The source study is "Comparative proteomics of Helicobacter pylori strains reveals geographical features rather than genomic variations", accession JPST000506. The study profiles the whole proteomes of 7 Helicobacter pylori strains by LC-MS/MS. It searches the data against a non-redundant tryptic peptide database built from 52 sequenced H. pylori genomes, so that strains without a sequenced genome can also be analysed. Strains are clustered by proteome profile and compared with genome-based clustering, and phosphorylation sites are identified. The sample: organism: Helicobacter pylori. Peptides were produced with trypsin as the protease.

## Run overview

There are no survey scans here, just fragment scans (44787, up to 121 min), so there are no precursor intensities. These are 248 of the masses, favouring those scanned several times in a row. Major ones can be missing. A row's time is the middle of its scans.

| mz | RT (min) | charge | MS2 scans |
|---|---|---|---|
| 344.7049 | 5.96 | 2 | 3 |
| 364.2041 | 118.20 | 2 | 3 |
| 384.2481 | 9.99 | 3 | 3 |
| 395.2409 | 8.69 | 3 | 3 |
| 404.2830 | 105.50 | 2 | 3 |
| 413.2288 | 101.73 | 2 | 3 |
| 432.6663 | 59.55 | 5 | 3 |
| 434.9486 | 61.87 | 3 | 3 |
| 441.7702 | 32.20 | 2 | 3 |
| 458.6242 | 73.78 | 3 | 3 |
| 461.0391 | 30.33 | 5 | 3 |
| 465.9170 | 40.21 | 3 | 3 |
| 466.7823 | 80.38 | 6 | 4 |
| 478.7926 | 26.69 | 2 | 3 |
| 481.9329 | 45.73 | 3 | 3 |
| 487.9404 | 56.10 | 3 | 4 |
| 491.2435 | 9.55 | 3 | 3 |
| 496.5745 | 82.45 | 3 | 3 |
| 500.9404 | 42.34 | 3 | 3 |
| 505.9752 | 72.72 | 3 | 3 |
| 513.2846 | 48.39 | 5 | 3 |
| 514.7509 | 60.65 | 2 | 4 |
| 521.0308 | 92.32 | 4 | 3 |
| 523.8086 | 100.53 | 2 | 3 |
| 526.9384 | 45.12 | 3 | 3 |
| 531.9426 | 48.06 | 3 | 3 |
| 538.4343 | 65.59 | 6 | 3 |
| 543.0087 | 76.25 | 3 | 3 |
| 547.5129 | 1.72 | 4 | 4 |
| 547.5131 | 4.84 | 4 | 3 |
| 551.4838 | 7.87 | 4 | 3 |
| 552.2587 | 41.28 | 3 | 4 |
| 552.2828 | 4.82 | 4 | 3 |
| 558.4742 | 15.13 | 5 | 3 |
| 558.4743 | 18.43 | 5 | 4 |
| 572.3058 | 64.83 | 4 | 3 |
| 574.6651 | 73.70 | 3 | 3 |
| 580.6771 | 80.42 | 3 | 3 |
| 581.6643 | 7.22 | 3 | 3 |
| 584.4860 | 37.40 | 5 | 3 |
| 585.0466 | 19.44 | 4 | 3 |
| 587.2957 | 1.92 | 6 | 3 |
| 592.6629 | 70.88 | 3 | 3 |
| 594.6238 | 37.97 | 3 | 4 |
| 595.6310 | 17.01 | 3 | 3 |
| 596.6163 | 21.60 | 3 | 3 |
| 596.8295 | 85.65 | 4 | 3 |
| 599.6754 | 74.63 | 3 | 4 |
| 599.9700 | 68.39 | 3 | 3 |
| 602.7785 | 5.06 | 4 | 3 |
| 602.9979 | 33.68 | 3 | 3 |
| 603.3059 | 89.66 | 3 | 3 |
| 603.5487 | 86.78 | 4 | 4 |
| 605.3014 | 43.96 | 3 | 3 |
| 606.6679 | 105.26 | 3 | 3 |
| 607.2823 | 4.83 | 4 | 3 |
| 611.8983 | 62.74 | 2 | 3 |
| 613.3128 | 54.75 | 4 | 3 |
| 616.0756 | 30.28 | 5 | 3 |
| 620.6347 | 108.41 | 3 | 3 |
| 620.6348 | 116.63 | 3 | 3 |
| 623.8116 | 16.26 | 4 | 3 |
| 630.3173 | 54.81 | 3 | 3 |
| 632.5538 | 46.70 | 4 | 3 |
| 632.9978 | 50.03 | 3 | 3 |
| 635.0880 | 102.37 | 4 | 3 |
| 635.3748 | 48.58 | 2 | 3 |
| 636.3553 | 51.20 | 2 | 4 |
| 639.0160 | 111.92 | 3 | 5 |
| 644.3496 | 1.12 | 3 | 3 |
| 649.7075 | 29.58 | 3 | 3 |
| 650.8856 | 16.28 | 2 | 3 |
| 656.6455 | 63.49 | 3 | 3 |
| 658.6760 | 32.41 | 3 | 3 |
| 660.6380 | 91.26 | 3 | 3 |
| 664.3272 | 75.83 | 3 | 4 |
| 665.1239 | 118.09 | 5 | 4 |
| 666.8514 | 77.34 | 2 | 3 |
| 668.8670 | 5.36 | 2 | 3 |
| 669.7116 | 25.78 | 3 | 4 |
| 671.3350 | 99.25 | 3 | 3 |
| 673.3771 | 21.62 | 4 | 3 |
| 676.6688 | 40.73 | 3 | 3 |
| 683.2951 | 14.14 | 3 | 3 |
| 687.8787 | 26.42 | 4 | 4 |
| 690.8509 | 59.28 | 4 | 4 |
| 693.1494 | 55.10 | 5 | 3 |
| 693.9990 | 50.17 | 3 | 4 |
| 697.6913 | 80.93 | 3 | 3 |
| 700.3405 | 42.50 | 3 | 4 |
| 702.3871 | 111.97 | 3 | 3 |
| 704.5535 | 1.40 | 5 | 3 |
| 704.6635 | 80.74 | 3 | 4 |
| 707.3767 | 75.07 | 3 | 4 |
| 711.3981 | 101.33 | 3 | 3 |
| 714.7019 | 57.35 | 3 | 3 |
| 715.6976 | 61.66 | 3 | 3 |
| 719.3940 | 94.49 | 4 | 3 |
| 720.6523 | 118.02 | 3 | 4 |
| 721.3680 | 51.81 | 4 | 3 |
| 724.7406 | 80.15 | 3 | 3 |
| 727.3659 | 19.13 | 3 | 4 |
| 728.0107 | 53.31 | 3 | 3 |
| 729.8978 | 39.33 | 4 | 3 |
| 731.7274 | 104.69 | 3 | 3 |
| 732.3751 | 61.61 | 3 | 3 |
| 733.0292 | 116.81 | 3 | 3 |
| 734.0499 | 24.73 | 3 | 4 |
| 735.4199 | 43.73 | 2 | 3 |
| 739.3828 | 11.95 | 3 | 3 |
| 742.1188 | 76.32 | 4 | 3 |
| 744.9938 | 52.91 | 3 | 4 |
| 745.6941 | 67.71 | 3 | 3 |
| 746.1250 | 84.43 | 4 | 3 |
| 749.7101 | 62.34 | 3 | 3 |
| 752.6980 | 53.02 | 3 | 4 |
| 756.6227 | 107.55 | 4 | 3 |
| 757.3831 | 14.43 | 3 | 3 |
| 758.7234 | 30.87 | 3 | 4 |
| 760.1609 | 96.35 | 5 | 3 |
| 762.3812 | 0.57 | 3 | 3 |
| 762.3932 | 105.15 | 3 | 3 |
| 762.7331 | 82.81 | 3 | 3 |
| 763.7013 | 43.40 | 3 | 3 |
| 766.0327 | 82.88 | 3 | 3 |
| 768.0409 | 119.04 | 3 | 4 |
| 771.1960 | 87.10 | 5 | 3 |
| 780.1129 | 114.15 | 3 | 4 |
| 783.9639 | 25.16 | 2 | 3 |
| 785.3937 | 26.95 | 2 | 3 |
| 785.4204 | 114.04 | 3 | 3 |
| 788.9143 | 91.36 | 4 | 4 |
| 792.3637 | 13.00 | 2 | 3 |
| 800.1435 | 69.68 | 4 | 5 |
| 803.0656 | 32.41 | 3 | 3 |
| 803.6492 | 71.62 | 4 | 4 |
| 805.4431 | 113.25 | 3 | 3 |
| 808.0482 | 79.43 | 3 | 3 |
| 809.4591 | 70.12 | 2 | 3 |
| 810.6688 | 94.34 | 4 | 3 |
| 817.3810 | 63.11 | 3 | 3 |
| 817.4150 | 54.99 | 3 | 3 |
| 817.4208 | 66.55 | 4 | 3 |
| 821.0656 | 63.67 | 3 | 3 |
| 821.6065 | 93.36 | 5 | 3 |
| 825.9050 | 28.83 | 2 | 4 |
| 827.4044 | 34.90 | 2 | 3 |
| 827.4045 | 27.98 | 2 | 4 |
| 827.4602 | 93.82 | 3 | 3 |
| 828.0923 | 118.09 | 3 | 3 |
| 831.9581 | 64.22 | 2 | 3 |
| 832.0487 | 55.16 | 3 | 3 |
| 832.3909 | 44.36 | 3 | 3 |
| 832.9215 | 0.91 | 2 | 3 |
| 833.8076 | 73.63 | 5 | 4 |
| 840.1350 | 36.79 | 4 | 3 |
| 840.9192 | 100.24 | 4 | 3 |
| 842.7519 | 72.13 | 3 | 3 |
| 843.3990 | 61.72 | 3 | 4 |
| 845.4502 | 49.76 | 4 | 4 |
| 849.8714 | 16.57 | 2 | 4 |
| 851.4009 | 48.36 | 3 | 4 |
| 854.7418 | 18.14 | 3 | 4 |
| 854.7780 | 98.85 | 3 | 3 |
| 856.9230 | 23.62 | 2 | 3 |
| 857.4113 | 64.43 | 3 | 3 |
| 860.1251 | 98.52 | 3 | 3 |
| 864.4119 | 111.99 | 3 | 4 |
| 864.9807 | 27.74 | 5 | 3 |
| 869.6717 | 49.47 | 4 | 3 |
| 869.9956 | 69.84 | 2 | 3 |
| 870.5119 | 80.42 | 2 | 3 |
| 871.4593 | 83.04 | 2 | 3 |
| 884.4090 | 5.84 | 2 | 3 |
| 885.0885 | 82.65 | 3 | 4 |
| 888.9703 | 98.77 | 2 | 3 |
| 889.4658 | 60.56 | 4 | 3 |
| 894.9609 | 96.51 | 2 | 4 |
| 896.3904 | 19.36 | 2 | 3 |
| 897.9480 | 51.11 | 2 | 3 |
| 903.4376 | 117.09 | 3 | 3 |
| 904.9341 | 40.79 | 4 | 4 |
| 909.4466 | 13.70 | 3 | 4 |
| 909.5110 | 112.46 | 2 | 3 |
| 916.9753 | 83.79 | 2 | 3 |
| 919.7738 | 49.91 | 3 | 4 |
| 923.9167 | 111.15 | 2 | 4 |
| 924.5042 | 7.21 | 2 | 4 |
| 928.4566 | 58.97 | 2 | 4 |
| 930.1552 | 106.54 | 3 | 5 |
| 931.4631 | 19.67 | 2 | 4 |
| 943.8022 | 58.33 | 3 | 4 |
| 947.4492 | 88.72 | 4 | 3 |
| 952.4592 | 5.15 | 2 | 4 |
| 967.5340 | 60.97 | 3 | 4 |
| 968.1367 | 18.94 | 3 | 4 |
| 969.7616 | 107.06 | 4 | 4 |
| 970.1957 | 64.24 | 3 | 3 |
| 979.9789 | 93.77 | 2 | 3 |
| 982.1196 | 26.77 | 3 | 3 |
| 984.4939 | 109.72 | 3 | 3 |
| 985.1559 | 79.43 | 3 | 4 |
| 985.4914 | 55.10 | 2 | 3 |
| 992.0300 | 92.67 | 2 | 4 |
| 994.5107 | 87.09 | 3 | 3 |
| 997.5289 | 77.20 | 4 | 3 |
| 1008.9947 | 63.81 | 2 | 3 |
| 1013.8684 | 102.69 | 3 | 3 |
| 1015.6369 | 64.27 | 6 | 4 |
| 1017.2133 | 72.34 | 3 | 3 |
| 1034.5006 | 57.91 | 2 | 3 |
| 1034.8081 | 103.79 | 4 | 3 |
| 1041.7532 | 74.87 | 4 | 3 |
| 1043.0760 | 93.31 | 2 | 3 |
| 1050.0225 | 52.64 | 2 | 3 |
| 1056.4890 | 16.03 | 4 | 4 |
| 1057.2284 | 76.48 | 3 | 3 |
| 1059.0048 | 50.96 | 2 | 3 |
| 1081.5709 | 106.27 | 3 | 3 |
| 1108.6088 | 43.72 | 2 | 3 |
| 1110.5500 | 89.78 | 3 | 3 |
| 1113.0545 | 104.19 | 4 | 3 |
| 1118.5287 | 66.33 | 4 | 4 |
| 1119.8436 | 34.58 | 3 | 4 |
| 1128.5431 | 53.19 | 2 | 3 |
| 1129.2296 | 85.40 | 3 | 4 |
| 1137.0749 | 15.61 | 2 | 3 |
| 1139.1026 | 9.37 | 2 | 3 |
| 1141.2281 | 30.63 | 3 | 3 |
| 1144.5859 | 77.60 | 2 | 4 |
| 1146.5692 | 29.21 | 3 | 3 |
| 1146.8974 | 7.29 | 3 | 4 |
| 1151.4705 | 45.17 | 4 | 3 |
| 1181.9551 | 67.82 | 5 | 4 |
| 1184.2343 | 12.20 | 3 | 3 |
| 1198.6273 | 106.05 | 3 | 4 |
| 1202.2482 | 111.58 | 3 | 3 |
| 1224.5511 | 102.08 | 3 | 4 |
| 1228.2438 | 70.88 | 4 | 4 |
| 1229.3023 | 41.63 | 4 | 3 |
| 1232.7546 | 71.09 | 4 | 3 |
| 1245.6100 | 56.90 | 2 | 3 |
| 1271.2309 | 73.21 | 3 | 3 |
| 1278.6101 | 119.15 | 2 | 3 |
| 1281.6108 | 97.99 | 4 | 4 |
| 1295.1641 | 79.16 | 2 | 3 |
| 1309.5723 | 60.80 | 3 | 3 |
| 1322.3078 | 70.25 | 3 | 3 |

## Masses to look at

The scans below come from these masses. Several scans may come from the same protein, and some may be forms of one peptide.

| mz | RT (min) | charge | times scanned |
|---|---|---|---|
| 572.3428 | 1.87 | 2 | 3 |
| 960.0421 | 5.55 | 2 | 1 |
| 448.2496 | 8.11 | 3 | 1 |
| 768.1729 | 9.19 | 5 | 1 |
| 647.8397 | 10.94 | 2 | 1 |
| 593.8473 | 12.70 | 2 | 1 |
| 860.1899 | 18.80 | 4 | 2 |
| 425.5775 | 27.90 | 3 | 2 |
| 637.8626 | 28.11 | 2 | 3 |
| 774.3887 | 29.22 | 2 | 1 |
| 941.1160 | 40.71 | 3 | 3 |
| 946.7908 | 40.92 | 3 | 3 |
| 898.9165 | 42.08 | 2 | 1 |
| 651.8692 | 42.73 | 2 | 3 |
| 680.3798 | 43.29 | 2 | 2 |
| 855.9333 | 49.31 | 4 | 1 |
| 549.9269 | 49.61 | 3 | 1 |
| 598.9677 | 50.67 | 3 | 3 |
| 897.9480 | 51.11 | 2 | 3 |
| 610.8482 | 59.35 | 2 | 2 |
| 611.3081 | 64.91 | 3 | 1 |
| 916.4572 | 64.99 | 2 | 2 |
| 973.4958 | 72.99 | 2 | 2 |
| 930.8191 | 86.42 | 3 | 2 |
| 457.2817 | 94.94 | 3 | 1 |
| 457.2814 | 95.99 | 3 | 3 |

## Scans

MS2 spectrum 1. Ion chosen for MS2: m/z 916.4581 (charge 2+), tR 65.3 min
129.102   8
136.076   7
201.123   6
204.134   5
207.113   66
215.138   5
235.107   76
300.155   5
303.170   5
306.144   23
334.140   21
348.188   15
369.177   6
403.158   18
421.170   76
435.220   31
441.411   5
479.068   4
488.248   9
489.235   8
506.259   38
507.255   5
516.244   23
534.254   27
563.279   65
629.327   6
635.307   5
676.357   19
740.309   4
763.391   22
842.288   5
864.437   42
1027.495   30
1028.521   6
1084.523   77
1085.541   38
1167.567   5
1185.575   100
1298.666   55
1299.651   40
Peptide call: SFADILTGYTSIGASGSGK - almost certain, 99%
Annotated peaks: 129.102 y1-H2O; 136.076 Imm-Y; 201.123 int SI; 204.134 y2; 207.113 a2; 215.138 int LT; 235.107 b2; 300.155 int ADI; 306.144 b3; 334.140 int FAD; 348.188 y4; 403.158 b4-H2O; 421.170 b4; 435.220 y5; 488.248 y6-H2O; 489.235 y6-NH3; 506.259 y6; 516.244 b5-H2O; 534.254 b5; 563.279 y7; 629.327 b6-H2O; 676.357 y8; 763.391 y9; 864.437 y10; 1027.495 y11; 1084.523 y12; 1167.567 y13-H2O; 1185.575 y13; 1298.666 y14

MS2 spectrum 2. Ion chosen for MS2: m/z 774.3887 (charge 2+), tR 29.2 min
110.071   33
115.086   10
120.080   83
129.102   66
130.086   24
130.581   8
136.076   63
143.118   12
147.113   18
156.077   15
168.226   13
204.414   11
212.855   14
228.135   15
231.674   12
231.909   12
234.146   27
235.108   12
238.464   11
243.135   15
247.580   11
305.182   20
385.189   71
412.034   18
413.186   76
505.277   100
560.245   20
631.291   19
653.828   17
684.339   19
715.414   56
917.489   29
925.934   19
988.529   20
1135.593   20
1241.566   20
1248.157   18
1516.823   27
Peptide call: none found

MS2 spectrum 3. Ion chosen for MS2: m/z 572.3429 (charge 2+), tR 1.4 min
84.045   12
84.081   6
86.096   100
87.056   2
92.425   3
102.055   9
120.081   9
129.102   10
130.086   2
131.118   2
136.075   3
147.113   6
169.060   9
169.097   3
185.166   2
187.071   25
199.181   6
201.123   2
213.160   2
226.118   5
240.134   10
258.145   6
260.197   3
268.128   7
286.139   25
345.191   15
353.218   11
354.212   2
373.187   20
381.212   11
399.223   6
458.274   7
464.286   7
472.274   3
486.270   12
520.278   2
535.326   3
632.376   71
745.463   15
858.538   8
Peptide call: EGVLIPAGFIK - almost certain, 99%
Annotated peaks: 84.045 Imm-E-H2O; 84.081 Imm-K-NH3; 86.096 Imm-L/I; 102.055 a1; 120.081 Imm-F; 129.102 y1-H2O; 130.086 y1-NH3; 147.113 y1; 169.060 b2-H2O; 169.097 int PA; 185.166 int VL-CO; 187.071 b2; 213.160 int VL; 226.118 int PAG; 258.145 a3; 260.197 y2; 268.128 b3-H2O; 286.139 b3; 373.187 int PAGF; 381.212 b4-H2O; 399.223 b4; 464.286 y4; 486.270 int PAGFI; 535.326 y5; 632.376 y6; 745.463 y7; 858.538 y8

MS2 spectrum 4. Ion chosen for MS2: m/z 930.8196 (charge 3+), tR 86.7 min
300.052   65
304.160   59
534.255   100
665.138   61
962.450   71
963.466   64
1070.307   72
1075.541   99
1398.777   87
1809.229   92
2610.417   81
Peptide call: LGAYEIGFTPTQNPIIINEC[+57.0215]IELGK - about even, 60%
Annotated peaks: 534.255 b5; 962.450 y8; 1075.541 y9; 1398.777 y12

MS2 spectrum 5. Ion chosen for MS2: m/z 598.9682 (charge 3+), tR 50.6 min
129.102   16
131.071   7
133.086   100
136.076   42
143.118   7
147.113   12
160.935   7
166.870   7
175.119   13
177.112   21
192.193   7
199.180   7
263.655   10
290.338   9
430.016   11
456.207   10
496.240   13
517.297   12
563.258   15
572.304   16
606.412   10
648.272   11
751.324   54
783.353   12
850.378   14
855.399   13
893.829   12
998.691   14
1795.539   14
Peptide call: SGTLNVPYIVGMGEAMR - highly likely, 90%
Annotated peaks: 136.076 Imm-Y; 175.119 y1; 456.207 b5-NH3; 563.258 y5; 572.304 b6; 751.324 y7; 850.378 y8

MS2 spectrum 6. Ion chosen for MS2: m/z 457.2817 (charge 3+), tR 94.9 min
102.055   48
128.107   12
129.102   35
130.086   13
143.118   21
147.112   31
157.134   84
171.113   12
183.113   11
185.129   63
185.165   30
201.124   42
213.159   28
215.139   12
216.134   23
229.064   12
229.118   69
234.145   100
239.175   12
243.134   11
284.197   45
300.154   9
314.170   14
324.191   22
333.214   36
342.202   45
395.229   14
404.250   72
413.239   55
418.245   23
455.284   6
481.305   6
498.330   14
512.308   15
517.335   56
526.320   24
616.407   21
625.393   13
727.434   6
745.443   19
Peptide call: ALVELVEVLAVSK - almost certain, 99%
Annotated peaks: 102.055 Imm-E; 129.102 y1-H2O; 130.086 y1-NH3; 143.118 int AV-CO; 147.112 y1; 157.134 a2; 171.113 int AV; 185.129 b2; 185.165 int LV-CO; 201.124 int VE-CO; 213.159 int LV; 215.139 int EL-CO; 216.134 y2-H2O; 229.118 int VE; 234.145 y2; 243.134 int EL; 284.197 b3; 324.191 int LVE-H2O; 333.214 y3; 342.202 int LVE; 395.229 b4-H2O; 404.250 y4; 413.239 b4; 455.284 int LVEL; 498.330 a5; 517.335 y5; 526.320 b5; 616.407 y6; 625.393 b6; 727.434 y7-H2O; 745.443 y7

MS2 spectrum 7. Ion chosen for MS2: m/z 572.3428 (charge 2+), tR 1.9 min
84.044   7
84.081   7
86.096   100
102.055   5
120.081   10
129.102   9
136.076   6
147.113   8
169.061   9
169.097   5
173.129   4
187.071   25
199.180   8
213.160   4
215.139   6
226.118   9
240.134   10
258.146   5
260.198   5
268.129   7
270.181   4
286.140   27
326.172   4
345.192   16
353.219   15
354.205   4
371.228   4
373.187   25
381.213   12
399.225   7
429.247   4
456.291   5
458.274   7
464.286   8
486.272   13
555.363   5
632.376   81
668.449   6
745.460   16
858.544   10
Same precursor as scan 3. Shared peaks include that scan's b3, b4, y1, y2, y4, y6, y7 and y8.
Peptide call: EGVLIPAGFIK - almost certain, 99%
Annotated peaks: 84.044 Imm-E-H2O; 84.081 Imm-K-NH3; 86.096 Imm-L/I; 102.055 a1; 120.081 Imm-F; 129.102 y1-H2O; 147.113 y1; 169.061 b2-H2O; 169.097 int PA; 187.071 b2; 213.160 int VL; 226.118 int PAG; 258.146 a3; 260.198 y2; 268.129 b3-H2O; 270.181 int GVL; 286.140 b3; 371.228 a4; 373.187 int PAGF; 381.213 b4-H2O; 399.225 b4; 464.286 y4; 486.272 int PAGFI; 632.376 y6; 745.460 y7; 858.544 y8

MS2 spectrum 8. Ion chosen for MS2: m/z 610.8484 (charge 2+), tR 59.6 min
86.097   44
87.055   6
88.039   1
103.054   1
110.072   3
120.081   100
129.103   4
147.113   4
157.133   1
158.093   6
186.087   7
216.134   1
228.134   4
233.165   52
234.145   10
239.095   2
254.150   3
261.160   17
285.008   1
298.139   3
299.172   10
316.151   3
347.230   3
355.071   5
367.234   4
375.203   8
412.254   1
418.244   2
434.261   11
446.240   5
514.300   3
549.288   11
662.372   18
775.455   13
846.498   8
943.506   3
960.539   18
Peptide call: FLNAILDSLSK - almost certain, 99%
Annotated peaks: 86.097 Imm-L/I; 87.055 Imm-N; 88.039 Imm-D; 120.081 Imm-F; 129.103 y1-H2O; 147.113 y1; 158.093 int NA-CO; 186.087 int NA; 216.134 y2-H2O; 228.134 int LN; 233.165 a2; 234.145 y2; 261.160 b2; 298.139 int LDS-H2O; 299.172 int LNA; 316.151 int LDS; 347.230 y3; 375.203 b3; 412.254 int LNAI; 418.244 a4; 434.261 y4; 446.240 b4; 549.288 y5; 662.372 y6; 775.455 y7; 846.498 y8; 943.506 y9-NH3; 960.539 y9

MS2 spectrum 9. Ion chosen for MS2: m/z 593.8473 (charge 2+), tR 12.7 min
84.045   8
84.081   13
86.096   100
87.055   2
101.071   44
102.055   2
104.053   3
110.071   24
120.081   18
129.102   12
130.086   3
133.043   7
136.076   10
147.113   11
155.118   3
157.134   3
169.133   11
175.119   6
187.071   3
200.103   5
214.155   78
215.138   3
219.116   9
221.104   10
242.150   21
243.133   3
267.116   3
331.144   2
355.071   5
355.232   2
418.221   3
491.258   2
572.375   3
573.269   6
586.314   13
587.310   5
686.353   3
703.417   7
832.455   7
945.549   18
Peptide call: [+57.0215]-AILEMAQLIK - more likely than not, 70%
Annotated peaks: 84.045 Imm-E-H2O; 84.081 Imm-K-NH3; 86.096 Imm-L/I; 101.071 a1; 102.055 Imm-E; 104.053 Imm-M; 129.102 y1-H2O; 130.086 y1-NH3; 147.113 y1; 200.103 int AQ; 214.155 a2; 215.138 int LE-CO; 242.150 b2; 243.133 int LE; 331.144 int MAQ; 355.232 b3; 572.375 y5; 686.353 b6; 703.417 y6; 832.455 y7; 945.549 y8

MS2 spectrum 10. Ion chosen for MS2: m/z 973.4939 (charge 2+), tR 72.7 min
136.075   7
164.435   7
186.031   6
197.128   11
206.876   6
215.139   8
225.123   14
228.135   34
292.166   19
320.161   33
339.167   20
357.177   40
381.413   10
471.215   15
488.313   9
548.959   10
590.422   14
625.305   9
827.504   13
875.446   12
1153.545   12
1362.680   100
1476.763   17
Peptide call: ELNLNPLNYEEELSLR - highly likely, 90%
Annotated peaks: 136.075 Imm-Y; 215.139 a2; 225.123 b2-H2O; 228.135 int LN; 339.167 b3-H2O; 357.177 b3; 488.313 y4; 875.446 y7; 1362.680 y11

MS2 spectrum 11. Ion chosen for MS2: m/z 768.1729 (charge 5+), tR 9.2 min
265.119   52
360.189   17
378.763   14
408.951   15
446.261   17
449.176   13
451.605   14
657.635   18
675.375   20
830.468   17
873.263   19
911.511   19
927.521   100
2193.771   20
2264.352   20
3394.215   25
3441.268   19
Peptide call: EIMDPFLRDHYGNPSSLHQFGTETHPAIAEALDK - about even, 60%
Annotated peaks: 446.261 y4; 830.468 y8; 927.521 y9

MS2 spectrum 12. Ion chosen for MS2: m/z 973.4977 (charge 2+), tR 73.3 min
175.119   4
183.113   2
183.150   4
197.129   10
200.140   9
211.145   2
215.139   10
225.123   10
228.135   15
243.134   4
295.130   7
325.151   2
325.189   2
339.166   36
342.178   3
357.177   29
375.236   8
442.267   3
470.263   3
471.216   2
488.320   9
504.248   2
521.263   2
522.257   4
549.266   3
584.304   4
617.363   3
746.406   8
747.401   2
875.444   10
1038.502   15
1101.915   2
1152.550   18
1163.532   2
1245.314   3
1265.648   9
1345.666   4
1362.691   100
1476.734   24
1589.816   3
The same precursor as scan 10. The peaks in common include scan 10's b3, y4, y7 and y11.
Peptide call: ELNLNPLNYEEELSLR - almost certain, 99%
Annotated peaks: 175.119 y1; 183.150 int PL-CO; 200.140 int LN-CO; 211.145 int PL; 215.139 a2; 225.123 b2-H2O; 228.135 int LN; 243.134 b2; 325.189 int LNP; 339.166 b3-H2O; 342.178 int NLN; 357.177 b3; 375.236 y3; 442.267 a4; 470.263 b4; 488.320 y4; 584.304 b5; 617.363 y5; 746.406 y6; 875.444 y7; 1038.502 y8; 1152.550 y9; 1265.648 y10; 1345.666 y11-NH3; 1362.691 y11; 1476.734 y12; 1589.816 y13

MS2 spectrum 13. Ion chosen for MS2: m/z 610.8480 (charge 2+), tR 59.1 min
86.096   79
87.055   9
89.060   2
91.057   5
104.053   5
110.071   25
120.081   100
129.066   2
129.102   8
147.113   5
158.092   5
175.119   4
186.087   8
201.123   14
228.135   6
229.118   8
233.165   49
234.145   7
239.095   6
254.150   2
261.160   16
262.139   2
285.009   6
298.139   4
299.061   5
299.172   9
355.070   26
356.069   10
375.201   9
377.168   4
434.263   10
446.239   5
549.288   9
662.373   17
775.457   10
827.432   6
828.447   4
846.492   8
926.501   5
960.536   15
Same precursor as scan 8. The peaks in common include that scan's y1, y2, y4, y5, y6, y7, y8 and y9.
Peptide call: FLNAILDSLSK - almost certain, 99%
Annotated peaks: 86.096 Imm-L/I; 87.055 Imm-N; 120.081 Imm-F; 129.102 y1-H2O; 147.113 y1; 158.092 int NA-CO; 186.087 int NA; 201.123 int SL; 228.135 int LN; 229.118 int LD; 233.165 a2; 234.145 y2; 261.160 b2; 299.172 int LNA; 375.201 b3; 434.263 y4; 446.239 b4; 549.288 y5; 662.373 y6; 775.457 y7; 846.492 y8; 960.536 y9

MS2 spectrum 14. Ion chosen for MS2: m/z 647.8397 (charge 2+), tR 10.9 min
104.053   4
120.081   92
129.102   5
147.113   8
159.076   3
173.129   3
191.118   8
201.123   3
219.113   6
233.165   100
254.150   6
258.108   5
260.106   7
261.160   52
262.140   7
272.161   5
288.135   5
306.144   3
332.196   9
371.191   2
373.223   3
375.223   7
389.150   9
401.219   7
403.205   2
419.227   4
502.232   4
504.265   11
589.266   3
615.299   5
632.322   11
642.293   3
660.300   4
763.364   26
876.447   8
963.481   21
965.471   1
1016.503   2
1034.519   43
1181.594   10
Peptide call: IFASIMQEIDK - almost certain, 99%
Annotated peaks: 104.053 Imm-M; 120.081 Imm-F; 129.102 y1-H2O; 147.113 y1; 159.076 int AS; 173.129 int SI-CO; 191.118 int FA-CO; 201.123 int SI; 219.113 int FA; 233.165 a2; 254.150 int ASI-H2O; 258.108 int QE; 260.106 int MQ; 261.160 b2; 262.140 y2; 272.161 int ASI; 288.135 int FAS-H2O; 306.144 int FAS; 332.196 b3; 371.191 int QEI; 375.223 y3; 389.150 int MQE; 401.219 b4-H2O; 419.227 b4; 502.232 int IMQE; 504.265 y4; 615.299 y5-NH3; 632.322 y5; 763.364 y6; 876.447 y7; 963.481 y8; 1016.503 b9-NH3; 1034.519 y9; 1181.594 y10

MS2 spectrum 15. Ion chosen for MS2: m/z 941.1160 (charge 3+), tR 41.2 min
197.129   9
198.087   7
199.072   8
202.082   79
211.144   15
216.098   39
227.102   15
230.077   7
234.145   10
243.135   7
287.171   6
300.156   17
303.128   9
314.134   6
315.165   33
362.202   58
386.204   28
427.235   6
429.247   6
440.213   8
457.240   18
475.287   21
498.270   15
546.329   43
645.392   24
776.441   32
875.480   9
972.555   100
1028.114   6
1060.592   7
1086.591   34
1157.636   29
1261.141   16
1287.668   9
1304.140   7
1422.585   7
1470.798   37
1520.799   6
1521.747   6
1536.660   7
Peptide call: SNIAASTGSAC[+57.0215]ASEDLEANPVMVAIGASK - almost certain, 99%
Annotated peaks: 197.129 int PV; 198.087 int GSA-H2O; 202.082 b2; 216.098 int GSA; 234.145 y2; 243.135 int LE; 287.171 a3; 315.165 b3; 362.202 y4; 386.204 b4; 427.235 int PVMV; 429.247 y9-H2O++; 440.213 b5-NH3; 457.240 b5; 475.287 y5; 546.329 y6; 645.392 y7; 776.441 y8; 972.555 y10; 1086.591 y11; 1157.636 y12; 1422.585 b15

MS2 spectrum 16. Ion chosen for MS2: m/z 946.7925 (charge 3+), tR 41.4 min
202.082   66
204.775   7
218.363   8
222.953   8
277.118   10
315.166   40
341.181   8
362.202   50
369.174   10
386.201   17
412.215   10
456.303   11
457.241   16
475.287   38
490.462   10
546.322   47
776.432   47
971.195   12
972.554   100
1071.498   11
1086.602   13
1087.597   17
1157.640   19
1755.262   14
Peptide call: SNIAASTGSAC[+57.0215]ASEDLEANPVM[+15.9949]VAIGASK as its M+1 isotope - more likely than not, 80% or SNIAASTGSAC[+57.0215]ASEDLEANP[+15.9949]VMVAIGASK as its M+1 isotope - less likely, 10%
The peaks do not settle the modification site.
Annotated peaks, taking the likeliest candidate: 202.082 b2; 315.166 b3; 362.202 y4; 369.174 b4-NH3; 386.201 b4; 457.241 b5; 475.287 y5; 546.322 y6

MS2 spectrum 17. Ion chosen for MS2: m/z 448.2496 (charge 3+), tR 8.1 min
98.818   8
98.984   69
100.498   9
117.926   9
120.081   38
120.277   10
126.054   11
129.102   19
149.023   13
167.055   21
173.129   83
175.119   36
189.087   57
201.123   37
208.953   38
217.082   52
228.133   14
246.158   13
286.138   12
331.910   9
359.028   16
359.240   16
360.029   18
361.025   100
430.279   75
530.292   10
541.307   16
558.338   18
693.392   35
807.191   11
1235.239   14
Peptide call: SELDLNLQALAR - almost certain, 99%
Annotated peaks: 175.119 y1; 189.087 a2; 217.082 b2; 246.158 y2; 359.240 y3; 430.279 y4; 541.307 y5-NH3; 558.338 y5

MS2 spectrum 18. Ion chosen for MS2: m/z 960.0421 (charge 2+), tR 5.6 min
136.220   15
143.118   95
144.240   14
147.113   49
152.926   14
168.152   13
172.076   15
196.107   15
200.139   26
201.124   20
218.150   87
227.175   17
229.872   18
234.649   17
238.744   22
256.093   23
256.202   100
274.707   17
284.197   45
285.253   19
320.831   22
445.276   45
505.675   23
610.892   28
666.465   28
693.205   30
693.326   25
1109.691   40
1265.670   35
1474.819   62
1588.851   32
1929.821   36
Peptide call: [+57.0215]-ILLLRPAFQYSDNIAK - less likely, 35%
Annotated peaks: 143.118 a1; 147.113 y1; 200.139 y2-H2O; 201.124 y2-NH3; 218.150 y2; 227.175 int LL; 256.202 a2; 284.197 b2; 445.276 y4; 666.465 b5; 1109.691 b9; 1474.819 b12; 1588.851 b13

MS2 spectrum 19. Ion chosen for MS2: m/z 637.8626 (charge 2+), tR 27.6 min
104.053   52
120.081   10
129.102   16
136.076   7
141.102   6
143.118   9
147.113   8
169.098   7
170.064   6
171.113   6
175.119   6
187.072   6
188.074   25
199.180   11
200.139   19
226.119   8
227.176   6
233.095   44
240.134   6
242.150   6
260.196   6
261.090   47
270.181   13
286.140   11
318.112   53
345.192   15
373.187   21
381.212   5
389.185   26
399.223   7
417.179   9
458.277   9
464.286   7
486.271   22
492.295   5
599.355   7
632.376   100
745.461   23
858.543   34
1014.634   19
Compared with scan 3, the neutral mass is about 131.04 Da heavier. The peaks in common include that scan's y1, y2, y4, y6, y7 and y8. Shifted by that mass: that scan's b2 to 318.112 (b3 here), b3 to 417.179 (b4 here).
Peptide call: MEGVLIPAGFIK - almost certain, 99%
Annotated peaks: 104.053 Imm-M; 120.081 Imm-F; 129.102 y1-H2O; 141.102 int PA-CO; 147.113 y1; 169.098 int PA; 187.072 int EG; 199.180 int LI-CO; 226.119 int PAG; 227.176 int LI; 233.095 a2; 260.196 y2; 261.090 b2; 270.181 int GVL; 286.140 int EGV; 318.112 b3; 373.187 int PAGF; 389.185 a4; 399.223 int EGVL; 417.179 b4; 464.286 y4; 486.271 int PAGFI; 632.376 y6; 745.461 y7; 858.543 y8; 1014.634 y10

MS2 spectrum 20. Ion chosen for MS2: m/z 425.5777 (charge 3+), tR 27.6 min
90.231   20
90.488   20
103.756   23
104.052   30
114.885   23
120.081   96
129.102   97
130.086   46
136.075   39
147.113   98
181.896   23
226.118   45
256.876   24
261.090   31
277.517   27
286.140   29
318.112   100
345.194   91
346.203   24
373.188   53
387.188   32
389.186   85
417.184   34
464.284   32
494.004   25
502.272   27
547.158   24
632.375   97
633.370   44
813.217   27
Same neutral mass as scan 19, at another charge and at about the same time. The peaks in common include scan 19's b2, b3, b4, y1, y4 and y6.
Peptide call: MEGVLIPAGFIK - almost certain, 99%
Annotated peaks: 104.052 Imm-M; 120.081 Imm-F; 129.102 y1-H2O; 130.086 y1-NH3; 147.113 y1; 226.118 int PAG; 261.090 b2; 286.140 int EGV; 318.112 b3; 373.188 int PAGF; 389.186 a4; 417.184 b4; 464.284 y4; 632.375 y6

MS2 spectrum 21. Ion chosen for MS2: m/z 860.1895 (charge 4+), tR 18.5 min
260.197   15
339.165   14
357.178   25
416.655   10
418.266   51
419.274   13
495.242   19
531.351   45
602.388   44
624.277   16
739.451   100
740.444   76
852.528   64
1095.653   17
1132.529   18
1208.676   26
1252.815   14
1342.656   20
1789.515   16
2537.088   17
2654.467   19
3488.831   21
Peptide call: QVEFHTGVYANLHNALYSNANNQIHAISALK - highly likely, 90%
Annotated peaks: 260.197 y2; 339.165 b3-H2O; 357.178 b3; 418.266 y4; 531.351 y5; 602.388 y6; 624.277 b5-NH3; 739.451 y7; 852.528 y8; 1208.676 y11

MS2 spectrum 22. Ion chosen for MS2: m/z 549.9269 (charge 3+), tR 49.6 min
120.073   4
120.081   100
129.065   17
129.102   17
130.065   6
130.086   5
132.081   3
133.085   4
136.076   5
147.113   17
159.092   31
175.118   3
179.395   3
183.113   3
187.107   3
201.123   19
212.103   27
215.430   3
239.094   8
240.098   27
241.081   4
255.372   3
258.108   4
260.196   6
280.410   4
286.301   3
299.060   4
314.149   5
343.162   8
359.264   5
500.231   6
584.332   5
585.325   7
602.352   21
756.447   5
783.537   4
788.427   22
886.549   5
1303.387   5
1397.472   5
Peptide call: EQEDPNFWQDVLK - almost certain, 99%
Annotated peaks: 120.081 Imm-F; 129.102 y1-H2O; 130.086 y1-NH3; 147.113 y1; 159.092 Imm-W; 212.103 int PN; 240.098 b2-H2O; 241.081 b2-NH3; 258.108 b2; 260.196 y2; 343.162 int QDV; 359.264 y3; 585.325 y5-NH3; 602.352 y5; 788.427 y6

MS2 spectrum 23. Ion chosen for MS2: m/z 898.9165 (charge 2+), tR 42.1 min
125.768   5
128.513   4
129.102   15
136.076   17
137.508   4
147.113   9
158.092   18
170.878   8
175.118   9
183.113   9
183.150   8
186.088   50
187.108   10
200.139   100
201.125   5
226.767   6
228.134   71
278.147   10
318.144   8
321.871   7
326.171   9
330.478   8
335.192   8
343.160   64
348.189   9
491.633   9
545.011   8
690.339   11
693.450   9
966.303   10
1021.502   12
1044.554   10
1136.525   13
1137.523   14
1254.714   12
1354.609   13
Peptide call: NIDVSMDSMLDNLSNK as its M+1 isotope - almost certain, 99%
Annotated peaks: 129.102 y1-H2O; 147.113 y1; 183.113 int LS-H2O; 187.108 int VS; 200.139 a2; 201.125 int LS; 228.134 b2; 343.160 b3; 348.189 y3; 690.339 y6; 1021.502 y9; 1136.525 y10; 1137.523 y10 isotope; 1354.609 y12

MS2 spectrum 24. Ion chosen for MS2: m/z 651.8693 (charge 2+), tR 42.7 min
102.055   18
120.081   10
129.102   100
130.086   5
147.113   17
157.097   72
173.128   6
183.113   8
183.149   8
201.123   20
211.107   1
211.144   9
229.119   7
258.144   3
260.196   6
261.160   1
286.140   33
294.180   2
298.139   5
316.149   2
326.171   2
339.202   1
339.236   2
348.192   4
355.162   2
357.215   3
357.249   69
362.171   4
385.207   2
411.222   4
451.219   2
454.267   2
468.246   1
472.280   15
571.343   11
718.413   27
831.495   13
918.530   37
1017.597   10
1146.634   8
Peptide call: GVEVSLFVDPLK - almost certain, 99%
Annotated peaks: 102.055 Imm-E; 120.081 Imm-F; 129.102 a2; 130.086 y1-NH3; 147.113 y1; 157.097 b2; 173.128 int SL-CO; 183.113 int SL-H2O; 183.149 int PL-CO; 201.123 int SL; 211.107 int VE-H2O; 211.144 int PL; 229.119 int VE; 258.144 a3; 260.196 y2; 261.160 int LF; 286.140 b3; 298.139 int EVS-H2O; 316.149 int EVS; 326.171 int DPL; 339.236 y3-H2O; 348.192 int SLF; 357.215 a4; 357.249 y3; 362.171 int FVD; 385.207 b4; 454.267 y4-H2O; 472.280 y4; 571.343 y5; 718.413 y6; 831.495 y7; 918.530 y8; 1017.597 y9; 1146.634 y10

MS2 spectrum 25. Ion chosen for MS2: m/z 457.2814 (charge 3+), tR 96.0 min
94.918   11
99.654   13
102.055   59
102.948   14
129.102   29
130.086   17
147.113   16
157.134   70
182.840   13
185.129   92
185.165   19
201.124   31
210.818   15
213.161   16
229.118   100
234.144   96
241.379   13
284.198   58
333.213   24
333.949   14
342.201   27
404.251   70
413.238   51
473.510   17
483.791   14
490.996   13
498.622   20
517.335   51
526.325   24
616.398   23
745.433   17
Same precursor as scan 6. Shared peaks include that scan's b5, y1, y2, y3, y4, y5, y6 and y7.
Peptide call: ALVELVEVLAVSK - almost certain, 99%
Annotated peaks: 102.055 Imm-E; 129.102 y1-H2O; 130.086 y1-NH3; 147.113 y1; 157.134 a2; 185.129 b2; 185.165 int LV-CO; 201.124 int VE-CO; 213.161 int LV; 229.118 int VE; 234.144 y2; 284.198 b3; 333.213 y3; 342.201 int LVE; 404.251 y4; 413.238 b4; 517.335 y5; 526.325 b5; 616.398 y6; 745.433 y7

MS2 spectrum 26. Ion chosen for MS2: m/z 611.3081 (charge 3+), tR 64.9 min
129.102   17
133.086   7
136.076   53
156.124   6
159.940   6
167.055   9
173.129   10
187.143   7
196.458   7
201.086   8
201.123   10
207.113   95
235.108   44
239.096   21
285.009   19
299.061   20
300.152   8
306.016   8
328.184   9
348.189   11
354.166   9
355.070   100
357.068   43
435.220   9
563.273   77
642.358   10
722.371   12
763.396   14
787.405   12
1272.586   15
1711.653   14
The same neutral mass as scan 1, in a different charge state and at about the same time. Recurring here: scan 1's b2, y4, y5, y7 and y9.
Peptide call: SFADILTGYTSIGASGSGK - highly likely, 90%
Annotated peaks: 129.102 y1-H2O; 136.076 Imm-Y; 173.129 int SI-CO; 201.123 int SI; 207.113 a2; 235.108 b2; 348.189 y4; 435.220 y5; 563.273 y7; 763.396 y9; 787.405 b8-H2O

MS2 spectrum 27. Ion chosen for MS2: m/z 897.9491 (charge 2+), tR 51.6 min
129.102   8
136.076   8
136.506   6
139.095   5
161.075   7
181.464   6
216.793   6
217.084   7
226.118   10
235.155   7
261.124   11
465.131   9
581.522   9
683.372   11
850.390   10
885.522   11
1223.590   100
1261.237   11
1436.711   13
Peptide call: SGTLNVPYIVGMGEAMR - about even, 60%
Annotated peaks: 136.076 Imm-Y; 261.124 int PY; 850.390 y8; 1223.590 y11; 1436.711 y13

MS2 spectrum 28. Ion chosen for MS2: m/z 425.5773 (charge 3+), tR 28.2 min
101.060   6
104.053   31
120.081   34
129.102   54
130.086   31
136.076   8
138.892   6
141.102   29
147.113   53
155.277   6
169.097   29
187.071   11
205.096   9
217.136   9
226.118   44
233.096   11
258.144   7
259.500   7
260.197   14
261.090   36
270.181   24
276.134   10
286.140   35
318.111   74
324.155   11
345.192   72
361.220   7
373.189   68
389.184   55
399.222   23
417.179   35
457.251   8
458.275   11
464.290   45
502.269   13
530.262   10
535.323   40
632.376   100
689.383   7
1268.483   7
Same neutral mass as scan 19, at another charge. Recurring here: that scan's b2, b3, b4, y1, y2, y4 and y6.
Peptide call: MEGVLIPAGFIK - almost certain, 99%
Annotated peaks: 104.053 Imm-M; 120.081 Imm-F; 129.102 y1-H2O; 130.086 y1-NH3; 141.102 int PA-CO; 147.113 y1; 169.097 int PA; 187.071 int EG; 205.096 int GF; 226.118 int PAG; 233.096 a2; 260.197 y2; 261.090 b2; 270.181 int GVL; 276.134 int AGF; 286.140 int EGV; 318.111 b3; 373.189 int PAGF; 389.184 a4; 399.222 int EGVL; 417.179 b4; 464.290 y4; 502.269 a5; 530.262 b5; 535.323 y5; 632.376 y6

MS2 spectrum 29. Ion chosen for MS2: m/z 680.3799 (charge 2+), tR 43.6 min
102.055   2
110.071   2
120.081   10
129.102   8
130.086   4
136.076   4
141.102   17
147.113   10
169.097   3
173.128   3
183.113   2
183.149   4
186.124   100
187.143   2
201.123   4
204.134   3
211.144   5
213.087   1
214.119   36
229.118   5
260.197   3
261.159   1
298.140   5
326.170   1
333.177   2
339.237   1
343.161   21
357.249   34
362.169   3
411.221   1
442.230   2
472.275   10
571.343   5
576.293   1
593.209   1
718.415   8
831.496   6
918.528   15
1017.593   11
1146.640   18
Peptide call: [+43.0058]-GIEVSLFVDPLK - more likely than not, 80%
Annotated peaks: 102.055 Imm-E; 120.081 Imm-F; 129.102 y1-H2O; 130.086 y1-NH3; 147.113 y1; 173.128 int SL-CO; 183.113 int SL-H2O; 183.149 int PL-CO; 186.124 a2; 201.123 int SL; 211.144 int PL; 213.087 int DP; 214.119 b2; 229.118 int EV; 260.197 y2; 261.159 int LF; 326.170 int DPL; 339.237 y3-H2O; 343.161 b3; 357.249 y3; 362.169 int FVD; 442.230 b4; 472.275 y4; 571.343 y5; 718.415 y6; 831.496 y7; 918.528 y8; 1017.593 y9; 1146.640 y10

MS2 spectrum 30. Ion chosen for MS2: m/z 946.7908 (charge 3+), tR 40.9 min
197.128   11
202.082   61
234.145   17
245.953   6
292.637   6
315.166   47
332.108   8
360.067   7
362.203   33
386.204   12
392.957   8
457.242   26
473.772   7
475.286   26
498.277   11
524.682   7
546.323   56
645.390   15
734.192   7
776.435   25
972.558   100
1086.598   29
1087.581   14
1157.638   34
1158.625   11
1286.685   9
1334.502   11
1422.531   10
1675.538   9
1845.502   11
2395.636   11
Peptide call: SNIAASTGSAC[+57.0215]ASEDLEANPVM[+15.9949]VAIGASK as its M+1 isotope - more likely than not, 80% or SNIAASTGSAC[+57.0215]ASEDLEANP[+15.9949]VMVAIGASK as its M+1 isotope - less likely, 10%
The peaks do not settle the modification site.
Annotated peaks, taking the likeliest candidate: 197.128 int PV; 202.082 b2; 234.145 y2; 315.166 b3; 332.108 int SED; 362.203 y4; 386.204 b4; 457.242 b5; 475.286 y5; 546.323 y6; 645.390 y7

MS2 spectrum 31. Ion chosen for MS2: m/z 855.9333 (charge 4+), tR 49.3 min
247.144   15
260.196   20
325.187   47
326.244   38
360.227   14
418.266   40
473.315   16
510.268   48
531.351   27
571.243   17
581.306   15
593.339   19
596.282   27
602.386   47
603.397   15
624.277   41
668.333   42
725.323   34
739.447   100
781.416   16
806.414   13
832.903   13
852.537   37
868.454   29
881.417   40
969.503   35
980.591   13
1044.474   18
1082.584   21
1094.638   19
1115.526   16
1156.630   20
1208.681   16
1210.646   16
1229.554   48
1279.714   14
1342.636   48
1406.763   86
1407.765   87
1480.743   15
Compared with scan 21, this peptide measures about 17.02 Da lighter. The peaks in common include that scan's y2, y4, y5, y6, y7, y8 and y11.
Peptide call: [-17.0265]-QVEFHTGVYANLHNALYSNANNQIHAISALK - almost certain, 99%
Annotated peaks: 260.196 y2; 418.266 y4; 531.351 y5; 596.282 a5; 602.386 y6; 624.277 b5; 725.323 b6; 739.447 y7; 832.903 b15++; 852.537 y8; 881.417 b8; 980.591 y9; 1044.474 b9; 1094.638 y10; 1115.526 b10; 1208.681 y11; 1229.554 b11; 1279.714 y12; 1342.636 b12
Probable co-eluting peptide: LIVFLNENNVPVQLTSISAPEHK (3+, m/z 854.80): 326.244 b3; 473.315 b4; 510.268 y4; 581.306 y5; 668.333 y6; 781.416 y7; 868.454 y8; 969.503 y9; 1082.584 y10; 1156.630 b10; 1210.646 y11; 1406.763 y13

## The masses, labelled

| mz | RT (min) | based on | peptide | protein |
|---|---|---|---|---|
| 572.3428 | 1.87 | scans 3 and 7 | EGVLIPAGFIK | hpaA |
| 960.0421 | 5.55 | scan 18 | [+57.0215]-ILLLRPAFQYSDNIAK (only a guess) | hpaA, if the peptide is right |
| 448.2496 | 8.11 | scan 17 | SELDLNLQALAR | queH |
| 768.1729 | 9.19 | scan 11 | EIMDPFLRDHYGNPSSLHQFGTETHPAIAEALDK (uncertain) | iscS, if the peptide is right |
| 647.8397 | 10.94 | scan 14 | IFASIMQEIDK | a variant or close relative of hpaA |
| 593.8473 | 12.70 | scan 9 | [+57.0215]-AILEMAQLIK (uncertain) | pdxJ, if the peptide is right |
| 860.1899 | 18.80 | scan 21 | QVEFHTGVYANLHNALYSNANNQIHAISALK | pdxJ |
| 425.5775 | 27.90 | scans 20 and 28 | MEGVLIPAGFIK | hpaA |
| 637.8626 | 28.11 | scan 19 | MEGVLIPAGFIK | hpaA |
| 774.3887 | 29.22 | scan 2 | unlabelled | - |
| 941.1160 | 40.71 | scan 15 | SNIAASTGSAC[+57.0215]ASEDLEANPVMVAIGASK | iscS |
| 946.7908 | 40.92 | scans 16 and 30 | SNIAASTGSAC[+57.0215]ASEDLEANPVM[+15.9949]VAIGASK as its M+1 isotope (site uncertain) | iscS |
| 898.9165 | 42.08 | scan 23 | NIDVSMDSMLDNLSNK as its M+1 isotope | cagW |
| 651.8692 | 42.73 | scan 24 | GVEVSLFVDPLK | pdxJ |
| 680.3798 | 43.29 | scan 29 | [+43.0058]-GIEVSLFVDPLK (uncertain) | a variant or close relative of pdxJ, if the peptide is right |
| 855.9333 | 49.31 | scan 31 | [-17.0265]-QVEFHTGVYANLHNALYSNANNQIHAISALK | pdxJ |
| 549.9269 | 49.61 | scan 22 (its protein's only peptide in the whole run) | EQEDPNFWQDVLK | prfB (rests on one peptide) |
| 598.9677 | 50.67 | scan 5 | SGTLNVPYIVGMGEAMR | a variant or close relative of iscS |
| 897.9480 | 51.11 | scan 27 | SGTLNVPYIVGMGEAMR (uncertain) | a variant or close relative of iscS, if the peptide is right |
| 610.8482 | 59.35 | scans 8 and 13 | FLNAILDSLSK | nusB |
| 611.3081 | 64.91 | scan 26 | SFADILTGYTSIGASGSGK | cagW |
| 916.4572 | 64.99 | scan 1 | SFADILTGYTSIGASGSGK | cagW |
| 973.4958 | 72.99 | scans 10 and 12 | ELNLNPLNYEEELSLR | queH |
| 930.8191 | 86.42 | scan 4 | LGAYEIGFTPTQNPIIINEC[+57.0215]IELGK (uncertain) | nusB, if the peptide is right |
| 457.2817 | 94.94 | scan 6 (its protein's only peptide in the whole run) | ALVELVEVLAVSK | rplU (rests on one peptide) |
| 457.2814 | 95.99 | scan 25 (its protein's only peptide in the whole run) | ALVELVEVLAVSK | rplU (rests on one peptide) |

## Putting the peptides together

- Scans 1, 23 and 26: 2 peptides of Cag pathogenicity island translocation protein CagW (cagW, A0A7K1P0L2). These scans cover residues 54-72 and 139-154 of its 535 residues.
- Scans 3, 7, 14, 19, 20 and 28: 3 peptides of Neuraminyllactose-binding hemagglutinin (hpaA, Q48261) or of its close relatives. Scan 18 may belong here too.
- Scans 5, 15, 16 and 30: 2 peptides of Cysteine desulfurase IscS (iscS, Q9ZML2) or of its close relatives. Scans 11 and 27 may belong here too.
- Scans 10, 12 and 17: 2 peptides of Epoxyqueuosine reductase QueH (queH, O24926). These scans cover residues 153-164 and 313-328 of its 368 residues.
- Scans 21, 24 and 31: 2 peptides of Pyridoxine 5'-phosphate synthase (pdxJ, A0A6F8EW83). These scans cover residues 125-136 and 149-179 of its 262 residues. Scans 9 and 29 may belong here too.